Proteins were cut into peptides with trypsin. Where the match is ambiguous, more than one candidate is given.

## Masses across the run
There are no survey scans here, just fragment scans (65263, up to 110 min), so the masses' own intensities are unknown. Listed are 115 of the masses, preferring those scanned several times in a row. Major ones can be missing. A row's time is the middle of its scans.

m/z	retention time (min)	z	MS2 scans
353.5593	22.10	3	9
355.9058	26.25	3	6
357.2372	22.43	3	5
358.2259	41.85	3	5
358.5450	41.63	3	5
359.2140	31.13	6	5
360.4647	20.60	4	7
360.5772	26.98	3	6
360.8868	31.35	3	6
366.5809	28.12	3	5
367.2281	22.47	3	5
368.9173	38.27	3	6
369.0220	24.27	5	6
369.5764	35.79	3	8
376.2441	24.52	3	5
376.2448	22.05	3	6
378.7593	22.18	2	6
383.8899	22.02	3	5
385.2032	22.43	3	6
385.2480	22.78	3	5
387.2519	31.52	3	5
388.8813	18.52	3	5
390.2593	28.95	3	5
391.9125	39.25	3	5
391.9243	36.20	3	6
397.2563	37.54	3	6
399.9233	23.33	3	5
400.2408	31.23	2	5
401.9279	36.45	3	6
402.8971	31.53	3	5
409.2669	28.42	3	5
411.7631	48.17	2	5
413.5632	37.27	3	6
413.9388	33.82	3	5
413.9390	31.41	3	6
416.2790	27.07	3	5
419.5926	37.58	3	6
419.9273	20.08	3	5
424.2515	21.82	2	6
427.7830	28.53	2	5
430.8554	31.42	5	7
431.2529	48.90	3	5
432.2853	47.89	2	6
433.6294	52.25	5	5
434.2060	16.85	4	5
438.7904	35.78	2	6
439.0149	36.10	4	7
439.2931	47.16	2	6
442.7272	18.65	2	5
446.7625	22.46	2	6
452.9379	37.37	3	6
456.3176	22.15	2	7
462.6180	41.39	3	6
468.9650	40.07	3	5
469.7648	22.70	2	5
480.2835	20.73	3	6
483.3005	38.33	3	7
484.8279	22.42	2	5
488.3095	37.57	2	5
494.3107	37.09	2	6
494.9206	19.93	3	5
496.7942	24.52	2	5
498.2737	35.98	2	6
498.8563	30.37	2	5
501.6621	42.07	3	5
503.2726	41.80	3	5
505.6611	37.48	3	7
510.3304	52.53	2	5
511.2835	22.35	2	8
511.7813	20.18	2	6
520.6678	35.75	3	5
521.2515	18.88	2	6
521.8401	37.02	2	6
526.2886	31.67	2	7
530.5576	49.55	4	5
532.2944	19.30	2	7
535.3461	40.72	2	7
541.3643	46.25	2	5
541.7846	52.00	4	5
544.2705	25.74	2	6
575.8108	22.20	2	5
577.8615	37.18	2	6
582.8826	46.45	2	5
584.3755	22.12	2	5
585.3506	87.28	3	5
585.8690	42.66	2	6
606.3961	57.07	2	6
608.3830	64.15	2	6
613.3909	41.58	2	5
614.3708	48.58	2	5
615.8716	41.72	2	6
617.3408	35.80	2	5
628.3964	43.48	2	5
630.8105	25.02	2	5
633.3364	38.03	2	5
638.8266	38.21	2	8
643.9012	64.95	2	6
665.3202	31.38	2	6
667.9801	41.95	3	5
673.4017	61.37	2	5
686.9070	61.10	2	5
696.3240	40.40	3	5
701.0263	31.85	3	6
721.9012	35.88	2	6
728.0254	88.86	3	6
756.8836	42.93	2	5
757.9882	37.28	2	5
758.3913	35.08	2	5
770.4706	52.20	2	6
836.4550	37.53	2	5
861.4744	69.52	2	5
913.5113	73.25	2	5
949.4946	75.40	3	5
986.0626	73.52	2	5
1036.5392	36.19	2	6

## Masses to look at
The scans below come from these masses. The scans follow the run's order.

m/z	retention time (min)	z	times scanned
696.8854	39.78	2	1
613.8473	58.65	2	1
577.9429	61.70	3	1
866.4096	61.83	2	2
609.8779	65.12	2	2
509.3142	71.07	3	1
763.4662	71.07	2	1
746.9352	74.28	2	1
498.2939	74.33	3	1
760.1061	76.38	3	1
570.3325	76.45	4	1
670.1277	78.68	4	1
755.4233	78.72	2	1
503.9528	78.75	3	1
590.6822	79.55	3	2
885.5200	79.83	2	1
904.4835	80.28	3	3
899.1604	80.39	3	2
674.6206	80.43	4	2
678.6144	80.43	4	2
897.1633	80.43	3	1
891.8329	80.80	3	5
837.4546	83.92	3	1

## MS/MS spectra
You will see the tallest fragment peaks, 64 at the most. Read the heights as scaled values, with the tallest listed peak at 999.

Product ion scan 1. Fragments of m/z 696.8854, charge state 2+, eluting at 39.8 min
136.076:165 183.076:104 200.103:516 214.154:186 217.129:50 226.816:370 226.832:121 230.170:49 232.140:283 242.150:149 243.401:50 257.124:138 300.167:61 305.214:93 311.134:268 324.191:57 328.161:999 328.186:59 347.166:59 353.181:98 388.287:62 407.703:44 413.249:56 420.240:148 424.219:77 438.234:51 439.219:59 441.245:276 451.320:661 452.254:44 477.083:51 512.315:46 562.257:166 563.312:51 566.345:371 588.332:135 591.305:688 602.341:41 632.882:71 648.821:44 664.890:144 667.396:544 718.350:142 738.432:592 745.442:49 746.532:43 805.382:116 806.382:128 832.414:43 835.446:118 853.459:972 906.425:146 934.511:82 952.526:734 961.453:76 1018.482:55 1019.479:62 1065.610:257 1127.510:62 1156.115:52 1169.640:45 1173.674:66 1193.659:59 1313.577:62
Assignments: b(2)-NH3 = 183.08; b(2) = 200.10; int QI-CO = 214.15; int QI = 242.15; int QQ = 257.12; a(3) = 300.17; whole tag = 305.21; b(3)-NH3 = 311.13; b(3) = 328.16; int IVD = 328.19; a(4) = 413.25; b(4)-NH3 = 424.22; b(4) = 441.25; y(1) = 451.32; y(2) = 566.35; y(8)-H2O^2 = 588.33; y(3) = 667.40; y(4) = 738.43; y(5)-H2O = 835.45; y(5) = 853.46; y(6)-H2O = 934.51; y(6) = 952.53; y(7) = 1065.61; y(8) = 1193.66
Interpretation: AQQIVDATDK(+304.21) (high, 99%)

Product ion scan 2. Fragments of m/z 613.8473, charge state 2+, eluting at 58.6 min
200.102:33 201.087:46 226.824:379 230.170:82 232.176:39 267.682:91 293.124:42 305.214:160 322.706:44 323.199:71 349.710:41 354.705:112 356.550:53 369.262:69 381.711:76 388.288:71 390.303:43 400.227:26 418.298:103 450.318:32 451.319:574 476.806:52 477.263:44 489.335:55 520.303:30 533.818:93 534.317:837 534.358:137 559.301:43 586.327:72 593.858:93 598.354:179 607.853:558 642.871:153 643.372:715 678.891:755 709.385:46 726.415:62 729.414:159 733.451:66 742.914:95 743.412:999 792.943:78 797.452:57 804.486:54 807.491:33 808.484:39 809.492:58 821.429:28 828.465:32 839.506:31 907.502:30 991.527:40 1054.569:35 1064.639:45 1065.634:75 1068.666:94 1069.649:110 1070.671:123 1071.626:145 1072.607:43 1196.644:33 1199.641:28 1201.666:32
Assignments: nothing assigned
Interpretation: no peptide assigned

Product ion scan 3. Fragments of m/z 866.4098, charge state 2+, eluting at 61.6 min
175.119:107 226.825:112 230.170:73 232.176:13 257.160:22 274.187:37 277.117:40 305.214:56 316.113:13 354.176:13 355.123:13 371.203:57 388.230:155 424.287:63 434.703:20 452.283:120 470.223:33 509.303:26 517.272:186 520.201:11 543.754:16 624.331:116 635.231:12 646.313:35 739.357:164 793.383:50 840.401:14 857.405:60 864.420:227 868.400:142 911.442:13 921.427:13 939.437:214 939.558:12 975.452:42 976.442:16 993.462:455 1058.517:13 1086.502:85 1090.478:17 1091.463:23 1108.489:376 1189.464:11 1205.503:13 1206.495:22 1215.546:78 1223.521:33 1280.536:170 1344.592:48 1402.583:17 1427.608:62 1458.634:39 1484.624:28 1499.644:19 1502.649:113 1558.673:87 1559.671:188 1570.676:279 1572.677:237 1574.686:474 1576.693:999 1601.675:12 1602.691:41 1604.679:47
Assignments: y(1) = 175.12; y(2)-NH3 = 257.16; y(2) = 274.19; int FE = 277.12; whole tag = 305.21; int DEA = 316.11; y(3)-NH3 = 371.20; y(3) = 388.23; a(1) = 424.29; b(1) = 452.28; b(2) = 509.30; y(4) = 517.27; int FEEN = 520.20; b(3) = 624.33; y(5) = 646.31; b(4) = 739.36; y(6) = 793.38; a(5) = 840.40; p-H2O^2 = 857.41; y(7) = 864.42; b(5) = 868.40; a(6) = 911.44; b(6)-H2O = 921.43; b(6) = 939.44; y(8)-H2O = 975.45; y(8)-NH3 = 976.44; y(8) = 993.46; b(7) = 1086.50; y(9)-H2O = 1090.48; y(9)-NH3 = 1091.46; y(9) = 1108.49; y(10)-H2O = 1205.50; y(10)-NH3 = 1206.50; b(8) = 1215.55; y(10) = 1223.52; y(11) = 1280.54; b(9) = 1344.59; b(10) = 1458.63
Interpretation: (+304.21)-FGDDEAFEENVR (high, 99%)

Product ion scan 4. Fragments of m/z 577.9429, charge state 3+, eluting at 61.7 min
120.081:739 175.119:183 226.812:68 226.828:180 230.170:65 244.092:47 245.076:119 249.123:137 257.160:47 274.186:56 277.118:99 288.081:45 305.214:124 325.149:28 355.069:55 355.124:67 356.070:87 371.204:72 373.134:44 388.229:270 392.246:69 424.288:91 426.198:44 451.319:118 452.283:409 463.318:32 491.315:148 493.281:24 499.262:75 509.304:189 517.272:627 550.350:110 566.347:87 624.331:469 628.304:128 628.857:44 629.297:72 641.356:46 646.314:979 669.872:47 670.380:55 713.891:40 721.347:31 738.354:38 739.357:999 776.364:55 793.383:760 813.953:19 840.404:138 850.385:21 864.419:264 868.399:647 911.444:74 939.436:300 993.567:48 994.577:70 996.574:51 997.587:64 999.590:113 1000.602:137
Same neutral mass as scan 3, in a different charge state and at about the same time. Recurring here: scan 3's b(6), y(1), y(2), y(3), y(4), y(5), y(6) and y(7).
Assignments: immonium F = 120.08; y(1) = 175.12; int EN = 244.09; int DE = 245.08; int FE-CO = 249.12; y(2)-NH3 = 257.16; y(2) = 274.19; int FE = 277.12; int GDD = 288.08; whole tag = 305.21; int EEN-H2O = 355.12; y(3)-NH3 = 371.20; int EEN = 373.13; y(3) = 388.23; a(1) = 424.29; b(1) = 452.28; y(4)-H2O = 499.26; b(2) = 509.30; y(4) = 517.27; b(3) = 624.33; y(5)-H2O = 628.30; y(5) = 646.31; b(4)-H2O = 721.35; b(4) = 739.36; y(6)-NH3 = 776.36; y(6) = 793.38; a(5) = 840.40; b(5)-H2O = 850.39; y(7) = 864.42; b(5) = 868.40; a(6) = 911.44; b(6) = 939.44
Interpretation: (+304.21)-FGDDEAFEENVR (high, 99%)

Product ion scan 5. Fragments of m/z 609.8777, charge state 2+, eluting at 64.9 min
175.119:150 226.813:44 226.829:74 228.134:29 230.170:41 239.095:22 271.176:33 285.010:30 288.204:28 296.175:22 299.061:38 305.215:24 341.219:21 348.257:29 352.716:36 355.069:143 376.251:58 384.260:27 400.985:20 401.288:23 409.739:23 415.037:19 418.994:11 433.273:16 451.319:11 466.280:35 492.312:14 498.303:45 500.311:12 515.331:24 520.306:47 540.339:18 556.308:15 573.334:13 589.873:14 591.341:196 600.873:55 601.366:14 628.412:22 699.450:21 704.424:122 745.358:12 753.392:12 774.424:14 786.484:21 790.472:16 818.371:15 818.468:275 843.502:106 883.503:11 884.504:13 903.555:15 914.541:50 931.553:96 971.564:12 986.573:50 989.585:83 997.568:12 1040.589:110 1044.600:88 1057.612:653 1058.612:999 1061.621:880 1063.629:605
Assignments: y(1) = 175.12; y(2)-NH3 = 271.18; y(2) = 288.20; whole tag = 305.22; int LNL = 341.22; a(1) = 348.26; b(1) = 376.25; y(3)-NH3 = 384.26; y(3) = 401.29; b(2) = 433.27; a(3) = 492.31; y(4)-NH3 = 498.30; y(4) = 515.33; b(3) = 520.31; b(4)-H2O = 573.33; b(4) = 591.34; p-H2O^2 = 600.87; p-NH3^2 = 601.37; y(5) = 628.41; y(6) = 699.45; b(5) = 704.42; y(7) = 786.48; a(6) = 790.47; b(6) = 818.47; y(8) = 843.50; a(7) = 903.56; b(7) = 931.55
Interpretation: (+304.21)-AGSALNLIR (high, 99%)

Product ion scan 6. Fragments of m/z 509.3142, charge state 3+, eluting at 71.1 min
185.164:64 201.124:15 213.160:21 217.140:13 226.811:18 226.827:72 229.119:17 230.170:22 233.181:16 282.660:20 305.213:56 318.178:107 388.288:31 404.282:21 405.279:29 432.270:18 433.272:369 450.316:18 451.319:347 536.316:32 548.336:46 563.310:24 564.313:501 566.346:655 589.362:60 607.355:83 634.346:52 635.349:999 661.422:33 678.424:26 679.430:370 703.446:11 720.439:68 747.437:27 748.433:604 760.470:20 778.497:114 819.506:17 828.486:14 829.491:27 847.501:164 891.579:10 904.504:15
Assignments: int IV-CO = 185.16; int LD-CO = 201.12; int IV = 213.16; int LD = 229.12; whole tag = 305.21; a(1) = 405.28; b(1) = 433.27; y(1) = 451.32; a(2) = 536.32; y(2)-H2O = 548.34; b(2) = 564.31; y(2) = 566.35; a(3) = 607.36; b(3) = 635.35; y(3)-H2O = 661.42; y(3) = 679.43; a(4) = 720.44; b(4) = 748.43; y(4) = 778.50; a(5) = 819.51; b(5)-H2O = 829.49; b(5) = 847.50; y(5) = 891.58
Interpretation: (+304.21)-QMAIVLDK(+304.21) (high, 99%)

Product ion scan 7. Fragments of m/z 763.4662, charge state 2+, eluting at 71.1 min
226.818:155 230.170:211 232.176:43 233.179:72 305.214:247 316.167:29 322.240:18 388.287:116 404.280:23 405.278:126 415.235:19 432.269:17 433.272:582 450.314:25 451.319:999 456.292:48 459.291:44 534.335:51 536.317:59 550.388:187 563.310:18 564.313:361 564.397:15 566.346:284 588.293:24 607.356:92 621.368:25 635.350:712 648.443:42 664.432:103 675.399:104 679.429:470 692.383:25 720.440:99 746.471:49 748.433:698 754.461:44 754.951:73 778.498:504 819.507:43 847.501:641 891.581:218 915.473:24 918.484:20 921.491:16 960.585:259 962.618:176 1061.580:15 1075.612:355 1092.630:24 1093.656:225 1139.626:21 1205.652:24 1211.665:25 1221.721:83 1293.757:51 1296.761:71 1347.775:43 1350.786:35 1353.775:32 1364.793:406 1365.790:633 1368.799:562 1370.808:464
The same neutral mass as scan 6, in a different charge state and at about the same time. Recurring here: that scan's b(3), b(4), b(5), y(1), y(2), y(3), y(4) and y(5).
Assignments: whole tag = 305.21; int MAI = 316.17; a(1) = 405.28; int MAIV = 415.24; b(1) = 433.27; y(1) = 451.32; a(2) = 536.32; b(2) = 564.31; y(2) = 566.35; a(3) = 607.36; b(3) = 635.35; y(3) = 679.43; a(4) = 720.44; b(4) = 748.43; p-H2O^2 = 754.46; p-NH3^2 = 754.95; y(4) = 778.50; a(5) = 819.51; b(5) = 847.50; y(5) = 891.58; b(6) = 960.59; y(6) = 962.62; b(7) = 1075.61; y(7) = 1093.66
Interpretation: (+304.21)-QMAIVLDK(+304.21) (high, 99%)

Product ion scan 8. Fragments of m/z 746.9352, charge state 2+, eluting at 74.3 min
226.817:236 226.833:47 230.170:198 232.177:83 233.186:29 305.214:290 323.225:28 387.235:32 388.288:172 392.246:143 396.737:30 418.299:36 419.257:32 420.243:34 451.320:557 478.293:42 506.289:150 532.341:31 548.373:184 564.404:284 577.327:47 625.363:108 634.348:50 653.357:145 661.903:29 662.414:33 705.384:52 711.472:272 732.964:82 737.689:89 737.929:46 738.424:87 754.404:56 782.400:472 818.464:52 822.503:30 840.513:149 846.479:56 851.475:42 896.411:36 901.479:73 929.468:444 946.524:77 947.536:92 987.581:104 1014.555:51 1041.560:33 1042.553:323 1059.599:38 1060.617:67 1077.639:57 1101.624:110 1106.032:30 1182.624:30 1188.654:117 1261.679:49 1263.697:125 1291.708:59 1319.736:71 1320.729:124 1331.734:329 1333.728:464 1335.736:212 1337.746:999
Assignments: whole tag = 305.21; b(1) = 392.25; y(1) = 451.32; a(2) = 478.29; b(2) = 506.29; y(2) = 564.40; a(3) = 625.36; b(3) = 653.36; y(3) = 711.47; p-H2O^2 = 737.93; p-NH3^2 = 738.42; a(4) = 754.40; b(4) = 782.40; y(4)-H2O = 822.50; y(4) = 840.51; a(5) = 901.48; b(5) = 929.47; y(5) = 987.58; a(6) = 1014.56; b(6) = 1042.55; y(6) = 1101.62
Interpretation: (+304.21)-SNFEFLK(+304.21) (high, 99%)

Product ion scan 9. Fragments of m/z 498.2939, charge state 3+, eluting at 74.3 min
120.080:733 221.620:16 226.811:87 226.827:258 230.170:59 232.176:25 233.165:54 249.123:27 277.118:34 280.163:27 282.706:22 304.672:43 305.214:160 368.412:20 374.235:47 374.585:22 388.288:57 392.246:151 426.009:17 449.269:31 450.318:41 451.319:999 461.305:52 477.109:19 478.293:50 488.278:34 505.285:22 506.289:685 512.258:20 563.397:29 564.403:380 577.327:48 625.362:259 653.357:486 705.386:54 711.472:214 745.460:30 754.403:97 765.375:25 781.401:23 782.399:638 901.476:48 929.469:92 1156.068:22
Same neutral mass as scan 8, in a different charge state and at about the same time. The peaks in common include scan 8's b(1), b(2), b(3), b(4), b(5), y(1), y(2) and y(3).
Assignments: immonium F = 120.08; int FE-CO = 249.12; int FE = 277.12; y(2)^2 = 282.71; whole tag = 305.21; b(1) = 392.25; y(1) = 451.32; a(2) = 478.29; b(2)-H2O = 488.28; b(2) = 506.29; y(2) = 564.40; a(3) = 625.36; b(3) = 653.36; y(3) = 711.47; a(4) = 754.40; b(4)-NH3 = 765.38; b(4) = 782.40; a(5) = 901.48; b(5) = 929.47
Interpretation: (+304.21)-SNFEFLK(+304.21) (high, 99%)

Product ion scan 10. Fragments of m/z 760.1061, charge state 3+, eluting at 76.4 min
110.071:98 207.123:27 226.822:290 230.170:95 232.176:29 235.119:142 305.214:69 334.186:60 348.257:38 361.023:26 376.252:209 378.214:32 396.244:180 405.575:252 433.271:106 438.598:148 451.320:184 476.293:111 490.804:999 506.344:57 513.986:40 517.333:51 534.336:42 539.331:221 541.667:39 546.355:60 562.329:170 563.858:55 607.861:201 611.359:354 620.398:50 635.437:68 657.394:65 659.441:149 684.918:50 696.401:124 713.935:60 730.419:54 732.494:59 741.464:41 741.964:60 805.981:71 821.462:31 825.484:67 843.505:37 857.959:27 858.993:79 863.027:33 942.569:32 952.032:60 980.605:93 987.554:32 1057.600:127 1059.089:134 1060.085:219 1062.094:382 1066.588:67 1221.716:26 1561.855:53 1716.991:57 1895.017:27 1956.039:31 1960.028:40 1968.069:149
Assignments: whole tag = 305.21; a(1) = 348.26; b(1) = 376.25; y(1) = 451.32; a(2) = 534.34; b(2) = 562.33; y(8)^2 = 611.36; y(3) = 635.44; b(4) = 730.42; b(5) = 843.51; b(13)^2 = 857.96; y(13)^2 = 858.99; b(6) = 942.57; y(14)^2 = 952.03; b(7) = 1057.60; y(8) = 1221.72; y(13) = 1716.99
Interpretation: (+304.21)-AWPALVDERDSVAIK(+304.21) (high, 99%)

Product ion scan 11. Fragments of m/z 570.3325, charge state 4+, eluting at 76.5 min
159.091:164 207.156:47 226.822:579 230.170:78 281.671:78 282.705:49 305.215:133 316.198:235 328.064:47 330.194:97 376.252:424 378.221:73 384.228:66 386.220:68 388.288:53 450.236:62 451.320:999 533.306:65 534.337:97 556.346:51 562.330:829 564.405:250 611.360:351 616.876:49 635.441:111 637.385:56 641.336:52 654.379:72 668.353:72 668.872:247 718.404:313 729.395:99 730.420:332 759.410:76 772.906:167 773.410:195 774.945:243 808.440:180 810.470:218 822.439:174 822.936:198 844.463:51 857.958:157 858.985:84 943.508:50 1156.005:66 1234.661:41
Same neutral mass as scan 10, at another charge and at about the same time. The peaks in common include that scan's b(1), b(2), b(4), b(13)^2, y(1), y(3) and y(8)^2.
Assignments: immonium W = 159.09; y(2)^2 = 282.71; whole tag = 305.22; b(1) = 376.25; y(1) = 451.32; a(2) = 534.34; b(2) = 562.33; y(2) = 564.41; y(8)^2 = 611.36; y(3) = 635.44; y(9)^2 = 668.87; y(10)^2 = 718.40; b(10)^2 = 729.40; b(4) = 730.42; b(11)^2 = 772.91; b(11)^2+i = 773.41; y(11)^2 = 774.95; y(12)^2 = 810.47; b(12)^2 = 822.44; b(12)^2+i = 822.94; b(13)^2 = 857.96
Interpretation: (+304.21)-AWPALVDERDSVAIK(+304.21) (high, 99%)

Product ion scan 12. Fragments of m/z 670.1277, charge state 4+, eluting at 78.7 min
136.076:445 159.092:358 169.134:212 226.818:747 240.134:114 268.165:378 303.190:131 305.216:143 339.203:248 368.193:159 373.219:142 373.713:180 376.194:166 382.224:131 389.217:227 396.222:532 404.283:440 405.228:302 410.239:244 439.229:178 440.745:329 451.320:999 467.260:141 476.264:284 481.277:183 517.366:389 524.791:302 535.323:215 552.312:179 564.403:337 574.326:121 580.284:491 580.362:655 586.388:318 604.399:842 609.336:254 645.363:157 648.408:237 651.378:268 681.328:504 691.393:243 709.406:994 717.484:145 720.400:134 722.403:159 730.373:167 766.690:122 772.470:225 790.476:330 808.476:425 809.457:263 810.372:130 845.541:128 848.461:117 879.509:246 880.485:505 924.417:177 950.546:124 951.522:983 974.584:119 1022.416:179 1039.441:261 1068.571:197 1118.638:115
Assignments: immonium W = 159.09; int AAP = 240.13; int APV = 268.17; whole tag = 305.22; int AAPV = 339.20; int PVAAA = 410.24; y(1) = 451.32; y(6)-NH3^2 = 467.26; int PVAAAA = 481.28; b(2) = 552.31; y(2) = 580.36; b(3) = 651.38; y(3)-H2O = 691.39; y(3) = 709.41; b(4)-H2O = 720.40; y(4) = 808.48; y(5) = 879.51; b(6) = 880.49; y(6) = 950.55; b(7) = 951.52; y(8) = 1118.64
Interpretation: (+304.21)-W(+3.99)GVSAAAPVAAAAAGPAAAVEEK(+304.21) (fairly high, 90%)

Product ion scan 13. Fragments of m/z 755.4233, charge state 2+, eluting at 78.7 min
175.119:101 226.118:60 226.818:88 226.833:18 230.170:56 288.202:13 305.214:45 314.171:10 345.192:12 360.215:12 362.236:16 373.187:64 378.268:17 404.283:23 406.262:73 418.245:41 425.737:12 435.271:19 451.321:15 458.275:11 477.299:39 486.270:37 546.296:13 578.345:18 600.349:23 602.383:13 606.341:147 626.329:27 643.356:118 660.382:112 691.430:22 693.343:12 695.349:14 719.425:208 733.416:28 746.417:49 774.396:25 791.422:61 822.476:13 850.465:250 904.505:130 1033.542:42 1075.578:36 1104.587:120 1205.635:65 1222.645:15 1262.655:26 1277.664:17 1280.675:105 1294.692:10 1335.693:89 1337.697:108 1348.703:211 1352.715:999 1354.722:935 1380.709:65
Assignments: y(1) = 175.12; y(2) = 288.20; whole tag = 305.21; int AEI = 314.17; int PQF = 373.19; a(1) = 378.27; b(1) = 406.26; y(3)-NH3 = 418.25; y(3) = 435.27; b(2) = 477.30; int PQFL = 486.27; a(3) = 578.35; b(3) = 606.34; y(5)-NH3 = 643.36; y(5) = 660.38; a(4) = 691.43; b(4) = 719.43; p-H2O^2 = 746.42; y(6)-NH3 = 774.40; y(6) = 791.42; a(5) = 822.48; b(5) = 850.47; y(7) = 904.51; y(8) = 1033.54; b(7) = 1075.58; y(9) = 1104.59; b(8) = 1222.65
Interpretation: (+304.21)-TAEIMPQFLR (high, 99%)

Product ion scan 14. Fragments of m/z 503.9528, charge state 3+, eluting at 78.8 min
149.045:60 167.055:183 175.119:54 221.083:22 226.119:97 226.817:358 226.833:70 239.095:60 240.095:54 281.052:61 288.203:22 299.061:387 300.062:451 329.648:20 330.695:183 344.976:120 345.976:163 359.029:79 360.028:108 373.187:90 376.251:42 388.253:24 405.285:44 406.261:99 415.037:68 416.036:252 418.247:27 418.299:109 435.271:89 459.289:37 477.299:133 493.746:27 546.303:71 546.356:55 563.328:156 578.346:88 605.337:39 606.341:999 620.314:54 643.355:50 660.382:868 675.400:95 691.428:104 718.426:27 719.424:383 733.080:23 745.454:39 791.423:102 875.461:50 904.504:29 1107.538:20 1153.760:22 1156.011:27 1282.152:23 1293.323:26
Same neutral mass as scan 13, at another charge and at about the same time. Shared peaks include that scan's b(3), b(4), y(1), y(2), y(3), y(5), y(6) and y(7).
Assignments: y(1) = 175.12; int PQ = 226.12; y(2) = 288.20; y(5)^2 = 330.70; int PQF = 373.19; b(1) = 406.26; y(3)-NH3 = 418.25; y(3) = 435.27; b(2)-H2O = 459.29; b(2) = 477.30; y(4)-NH3 = 546.30; y(4) = 563.33; a(3) = 578.35; b(3) = 606.34; y(5)-NH3 = 643.36; y(5) = 660.38; a(4) = 691.43; b(4) = 719.42; y(6) = 791.42; y(7) = 904.50
Interpretation: (+304.21)-TAEIMPQFLR (high, 99%)

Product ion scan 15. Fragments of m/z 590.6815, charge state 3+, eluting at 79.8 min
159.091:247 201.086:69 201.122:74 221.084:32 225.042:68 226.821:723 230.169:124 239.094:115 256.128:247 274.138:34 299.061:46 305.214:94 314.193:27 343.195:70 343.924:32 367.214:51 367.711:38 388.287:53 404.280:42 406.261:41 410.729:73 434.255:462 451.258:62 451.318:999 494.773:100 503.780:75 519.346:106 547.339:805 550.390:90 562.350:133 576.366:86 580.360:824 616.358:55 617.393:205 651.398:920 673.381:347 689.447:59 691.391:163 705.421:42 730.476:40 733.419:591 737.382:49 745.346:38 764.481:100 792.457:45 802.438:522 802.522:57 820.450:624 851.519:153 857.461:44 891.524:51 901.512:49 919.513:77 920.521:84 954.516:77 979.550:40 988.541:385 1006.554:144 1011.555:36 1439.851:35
Assignments: immonium W = 159.09; int AE = 201.09; int SL = 201.12; int SVS-H2O = 256.13; int SVS = 274.14; whole tag = 305.21; a(1) = 406.26; b(1) = 434.26; y(1) = 451.32; a(2) = 519.35; b(2) = 547.34; y(2)-H2O = 562.35; y(2) = 580.36; y(3) = 651.40; a(3) = 705.42; b(3) = 733.42; y(4) = 764.48; a(4) = 792.46; b(4)-H2O = 802.44; b(4) = 820.45; y(5) = 851.52; a(5) = 891.52; b(5)-H2O = 901.51; b(5) = 919.51; b(5)+i = 920.52; b(6)-H2O = 988.54; b(6) = 1006.55
Interpretation: (+304.21)-EIWSVSLAEK(+304.21) (high, 99%)
Likely also present: (+304.21)-LTGLEPGELFVHR (3+, m/z 591.34): b(3) = 576.37; b(4) = 689.45; y(7) = 857.46; y(8) = 954.52

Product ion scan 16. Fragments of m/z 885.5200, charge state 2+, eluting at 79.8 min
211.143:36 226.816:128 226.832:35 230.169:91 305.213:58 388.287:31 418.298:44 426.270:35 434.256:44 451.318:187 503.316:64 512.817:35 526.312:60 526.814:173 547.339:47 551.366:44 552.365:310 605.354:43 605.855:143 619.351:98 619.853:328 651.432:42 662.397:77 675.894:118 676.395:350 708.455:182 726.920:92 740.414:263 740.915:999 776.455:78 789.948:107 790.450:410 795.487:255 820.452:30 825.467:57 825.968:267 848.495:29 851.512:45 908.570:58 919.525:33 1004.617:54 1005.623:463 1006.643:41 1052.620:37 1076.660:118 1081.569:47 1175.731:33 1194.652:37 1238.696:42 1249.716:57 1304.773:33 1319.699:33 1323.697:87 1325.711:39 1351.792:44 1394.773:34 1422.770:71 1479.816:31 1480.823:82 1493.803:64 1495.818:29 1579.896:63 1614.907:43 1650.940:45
The same neutral mass as scan 15, at another charge and at about the same time. Recurring here: scan 15's b(1), b(2), b(4), b(5), y(1) and y(5).
Assignments: whole tag = 305.21; b(1) = 434.26; y(1) = 451.32; b(2) = 547.34; b(4) = 820.45; y(5) = 851.51; b(5) = 919.53; b(9) = 1319.70
Interpretation: (+304.21)-EIWSVSLAEK(+304.21) (fairly high, 90%)
Likely also present: (+304.21)-GK(+304.21)EEWIEVAPLSGVTK(+304.21) (3+, m/z 885.86): y(2) = 552.37; y(3) = 651.43; y(4) = 708.46; y(5) = 795.49; y(6) = 908.57; y(7) = 1005.62; b(4) = 1052.62; y(8) = 1076.66; y(9) = 1175.73; b(5) = 1238.70; y(10) = 1304.77; b(7) = 1480.82; b(8) = 1579.90; b(9) = 1650.94

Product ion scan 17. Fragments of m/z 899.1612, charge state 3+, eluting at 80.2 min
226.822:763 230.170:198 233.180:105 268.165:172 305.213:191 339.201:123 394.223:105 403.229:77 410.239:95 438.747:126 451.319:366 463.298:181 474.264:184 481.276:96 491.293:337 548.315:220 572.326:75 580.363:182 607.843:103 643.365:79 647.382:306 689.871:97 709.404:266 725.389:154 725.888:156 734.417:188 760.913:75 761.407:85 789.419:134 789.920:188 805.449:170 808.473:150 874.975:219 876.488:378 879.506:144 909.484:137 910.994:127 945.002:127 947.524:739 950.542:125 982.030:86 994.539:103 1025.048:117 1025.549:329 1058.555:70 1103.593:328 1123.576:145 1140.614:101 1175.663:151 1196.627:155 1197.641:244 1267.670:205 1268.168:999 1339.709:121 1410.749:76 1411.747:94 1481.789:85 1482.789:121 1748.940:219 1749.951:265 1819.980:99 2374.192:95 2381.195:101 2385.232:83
Assignments: nothing assigned
Interpretation: no reliable match

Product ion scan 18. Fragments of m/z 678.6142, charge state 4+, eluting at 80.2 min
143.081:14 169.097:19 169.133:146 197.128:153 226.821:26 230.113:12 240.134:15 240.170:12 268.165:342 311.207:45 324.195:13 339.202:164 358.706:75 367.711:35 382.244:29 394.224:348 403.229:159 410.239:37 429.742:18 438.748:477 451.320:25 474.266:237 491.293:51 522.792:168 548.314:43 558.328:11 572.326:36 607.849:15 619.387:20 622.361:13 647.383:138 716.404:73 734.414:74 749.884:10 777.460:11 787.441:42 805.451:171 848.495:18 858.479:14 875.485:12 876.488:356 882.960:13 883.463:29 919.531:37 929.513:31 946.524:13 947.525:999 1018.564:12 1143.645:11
Assignments: int AA = 143.08; int AP = 169.10; int PV-CO = 169.13; int PV = 197.13; int SAA = 230.11; int AAP = 240.13; int APV = 268.17; int AAPV = 339.20; int PVAAA = 410.24; y(1) = 451.32; b(1) = 491.29; b(2) = 548.31; a(3) = 619.39; b(3) = 647.38; b(4)-H2O = 716.40; b(4) = 734.41; a(5) = 777.46; b(5)-H2O = 787.44; b(5) = 805.45; a(6) = 848.50; b(6)-H2O = 858.48; b(6) = 876.49; y(16)^2 = 882.96; a(7) = 919.53; b(7)-H2O = 929.51; b(7) = 947.53; b(9) = 1143.65
Interpretation: (+304.21)-WGVSAAAPVAAAAAGPAAAVEEK(+304.21) with a calcium ion in place of two protons (+37.947 Da); the site is not settled (low, 40%)

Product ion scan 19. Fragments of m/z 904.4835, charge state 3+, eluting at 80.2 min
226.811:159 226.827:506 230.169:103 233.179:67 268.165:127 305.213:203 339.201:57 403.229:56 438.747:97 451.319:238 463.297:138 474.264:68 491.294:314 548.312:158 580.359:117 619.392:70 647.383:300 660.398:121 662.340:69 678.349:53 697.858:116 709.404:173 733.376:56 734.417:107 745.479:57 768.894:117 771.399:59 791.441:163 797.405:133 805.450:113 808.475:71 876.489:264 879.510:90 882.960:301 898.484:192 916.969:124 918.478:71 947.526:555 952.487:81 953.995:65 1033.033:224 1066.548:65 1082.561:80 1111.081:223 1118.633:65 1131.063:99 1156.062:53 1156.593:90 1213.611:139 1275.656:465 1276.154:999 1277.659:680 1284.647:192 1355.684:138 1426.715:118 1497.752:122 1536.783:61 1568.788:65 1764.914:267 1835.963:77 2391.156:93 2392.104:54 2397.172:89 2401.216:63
Assignments: nothing assigned
Interpretation: none found

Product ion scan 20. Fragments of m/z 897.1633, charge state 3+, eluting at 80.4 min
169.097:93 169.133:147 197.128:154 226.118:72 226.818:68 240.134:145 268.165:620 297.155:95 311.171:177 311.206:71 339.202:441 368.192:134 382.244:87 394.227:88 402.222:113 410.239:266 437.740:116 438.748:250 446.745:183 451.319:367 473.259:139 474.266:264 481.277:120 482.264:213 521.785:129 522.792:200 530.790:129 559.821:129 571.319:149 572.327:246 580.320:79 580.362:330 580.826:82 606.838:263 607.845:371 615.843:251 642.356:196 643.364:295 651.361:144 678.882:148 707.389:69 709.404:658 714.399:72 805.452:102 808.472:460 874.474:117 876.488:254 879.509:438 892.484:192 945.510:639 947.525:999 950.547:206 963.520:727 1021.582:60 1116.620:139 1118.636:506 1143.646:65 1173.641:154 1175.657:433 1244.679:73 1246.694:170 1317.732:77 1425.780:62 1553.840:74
Assignments: nothing assigned
Interpretation: unidentified

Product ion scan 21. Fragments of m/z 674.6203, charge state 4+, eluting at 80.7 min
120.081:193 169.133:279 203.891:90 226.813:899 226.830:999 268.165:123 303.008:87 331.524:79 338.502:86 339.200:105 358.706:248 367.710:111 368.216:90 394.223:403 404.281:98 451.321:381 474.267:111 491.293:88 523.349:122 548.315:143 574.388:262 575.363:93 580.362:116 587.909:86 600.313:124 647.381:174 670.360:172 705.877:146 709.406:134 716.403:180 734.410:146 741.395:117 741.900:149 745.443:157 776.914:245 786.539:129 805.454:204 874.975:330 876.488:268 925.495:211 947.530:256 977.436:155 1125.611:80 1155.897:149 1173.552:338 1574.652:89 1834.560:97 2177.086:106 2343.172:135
Assignments: int APV = 268.17; int AAPV = 339.20; y(1) = 451.32; b(1) = 491.29; b(2) = 548.32; y(2) = 580.36; b(3) = 647.38; y(11)^2 = 670.36; y(12)^2 = 705.88; b(4)-H2O = 716.40; b(4) = 734.41; y(13)^2 = 741.40; y(13)^2+i = 741.90; y(14)^2 = 776.91; b(5) = 805.45; y(16)^2 = 874.98; b(6) = 876.49; b(7) = 947.53
Interpretation: (+304.21)-WGVSAAAPVAAAAAGPAAAVEEK(+304.21), carrying a sodium ion in place of a proton (+21.982 Da) at an undetermined site (fairly high, 90%)

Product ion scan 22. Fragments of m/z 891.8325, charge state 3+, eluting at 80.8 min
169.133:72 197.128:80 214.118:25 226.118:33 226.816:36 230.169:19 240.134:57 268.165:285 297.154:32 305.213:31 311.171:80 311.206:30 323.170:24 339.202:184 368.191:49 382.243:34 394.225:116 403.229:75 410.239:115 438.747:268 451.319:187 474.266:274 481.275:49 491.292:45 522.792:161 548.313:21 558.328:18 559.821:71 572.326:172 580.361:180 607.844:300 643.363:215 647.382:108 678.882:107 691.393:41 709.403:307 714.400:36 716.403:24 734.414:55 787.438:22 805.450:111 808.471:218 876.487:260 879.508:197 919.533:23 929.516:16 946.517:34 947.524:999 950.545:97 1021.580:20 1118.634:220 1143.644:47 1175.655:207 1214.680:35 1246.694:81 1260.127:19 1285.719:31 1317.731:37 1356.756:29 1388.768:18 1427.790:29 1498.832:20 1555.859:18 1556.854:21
Against scan 12, this peptide measures about 4.01 Da lighter. The peaks in common include scan 12's y(1), y(2), y(3), y(4), y(5), y(6) and y(8). Shifted by that mass: that scan's b(2) to 548.31, b(3) to 647.38, b(6) to 876.49, b(7) to 947.52.
Assignments: int PV-CO = 169.13; int PV = 197.13; int AAA = 214.12; int AGP = 226.12; int AAP = 240.13; int APV = 268.17; int AAGP = 297.15; whole tag = 305.21; int AAAP = 311.17; int AAPV = 339.20; int PVAAA = 410.24; y(1) = 451.32; int PVAAAA = 481.28; b(1) = 491.29; b(2) = 548.31; y(8)^2 = 559.82; y(2) = 580.36; b(3) = 647.38; y(3)-H2O = 691.39; y(3) = 709.40; b(4)-H2O = 716.40; b(4) = 734.41; b(5)-H2O = 787.44; b(5) = 805.45; y(4) = 808.47; b(6) = 876.49; y(5) = 879.51; a(7) = 919.53; b(7)-H2O = 929.52; b(7) = 947.52; y(6) = 950.55; y(7) = 1021.58; y(8) = 1118.63; b(9) = 1143.64; y(9) = 1175.66; b(10) = 1214.68; y(10) = 1246.69; b(11) = 1285.72; y(11) = 1317.73; b(12) = 1356.76; y(12) = 1388.77; b(13) = 1427.79; b(14) = 1498.83; b(15) = 1555.86; b(15)+i = 1556.85
Interpretation: (+304.21)-WGVSAAAPVAAAAAGPAAAVEEK(+304.21) (high, 99%)

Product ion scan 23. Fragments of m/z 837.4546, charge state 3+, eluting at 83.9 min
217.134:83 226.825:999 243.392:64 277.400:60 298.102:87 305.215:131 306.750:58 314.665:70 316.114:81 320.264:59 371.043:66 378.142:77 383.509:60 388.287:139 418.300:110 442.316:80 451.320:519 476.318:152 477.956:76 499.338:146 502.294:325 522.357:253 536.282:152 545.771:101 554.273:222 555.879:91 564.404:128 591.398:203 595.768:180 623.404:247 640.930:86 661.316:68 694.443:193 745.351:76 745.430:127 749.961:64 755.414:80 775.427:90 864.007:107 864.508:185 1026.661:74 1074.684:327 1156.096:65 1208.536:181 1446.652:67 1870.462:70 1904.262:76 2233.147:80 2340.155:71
Assignments: nothing assigned
Interpretation: no peptide assigned

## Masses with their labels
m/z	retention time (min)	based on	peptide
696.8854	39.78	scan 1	AQQIVDATDK(+304.21)
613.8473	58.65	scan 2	unassigned
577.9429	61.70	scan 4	(+304.21)-FGDDEAFEENVR
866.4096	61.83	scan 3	(+304.21)-FGDDEAFEENVR
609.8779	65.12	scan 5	(+304.21)-AGSALNLIR
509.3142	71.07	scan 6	(+304.21)-QMAIVLDK(+304.21)
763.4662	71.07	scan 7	(+304.21)-QMAIVLDK(+304.21)
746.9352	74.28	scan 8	(+304.21)-SNFEFLK(+304.21)
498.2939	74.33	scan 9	(+304.21)-SNFEFLK(+304.21)
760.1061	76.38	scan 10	(+304.21)-AWPALVDERDSVAIK(+304.21)
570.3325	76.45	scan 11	(+304.21)-AWPALVDERDSVAIK(+304.21)
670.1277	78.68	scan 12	(+304.21)-W(+3.99)GVSAAAPVAAAAAGPAAAVEEK(+304.21)
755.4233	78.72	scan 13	(+304.21)-TAEIMPQFLR
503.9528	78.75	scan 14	(+304.21)-TAEIMPQFLR
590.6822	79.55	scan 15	(+304.21)-EIWSVSLAEK(+304.21)
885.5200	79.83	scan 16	(+304.21)-EIWSVSLAEK(+304.21)
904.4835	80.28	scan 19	unassigned
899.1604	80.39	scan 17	unassigned
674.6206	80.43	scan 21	(+304.21)-WGVSAAAPVAAAAAGPAAAVEEK(+304.21) and a sodium ion in place of a proton (+21.982 Da), position not fixed by the fragments
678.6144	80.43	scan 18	(+304.21)-WGVSAAAPVAAAAAGPAAAVEEK(+304.21) and a calcium ion in place of two protons (+37.947 Da), position not fixed by the fragments (only a guess)
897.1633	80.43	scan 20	unassigned
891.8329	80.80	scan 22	(+304.21)-WGVSAAAPVAAAAAGPAAAVEEK(+304.21)
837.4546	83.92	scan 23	unassigned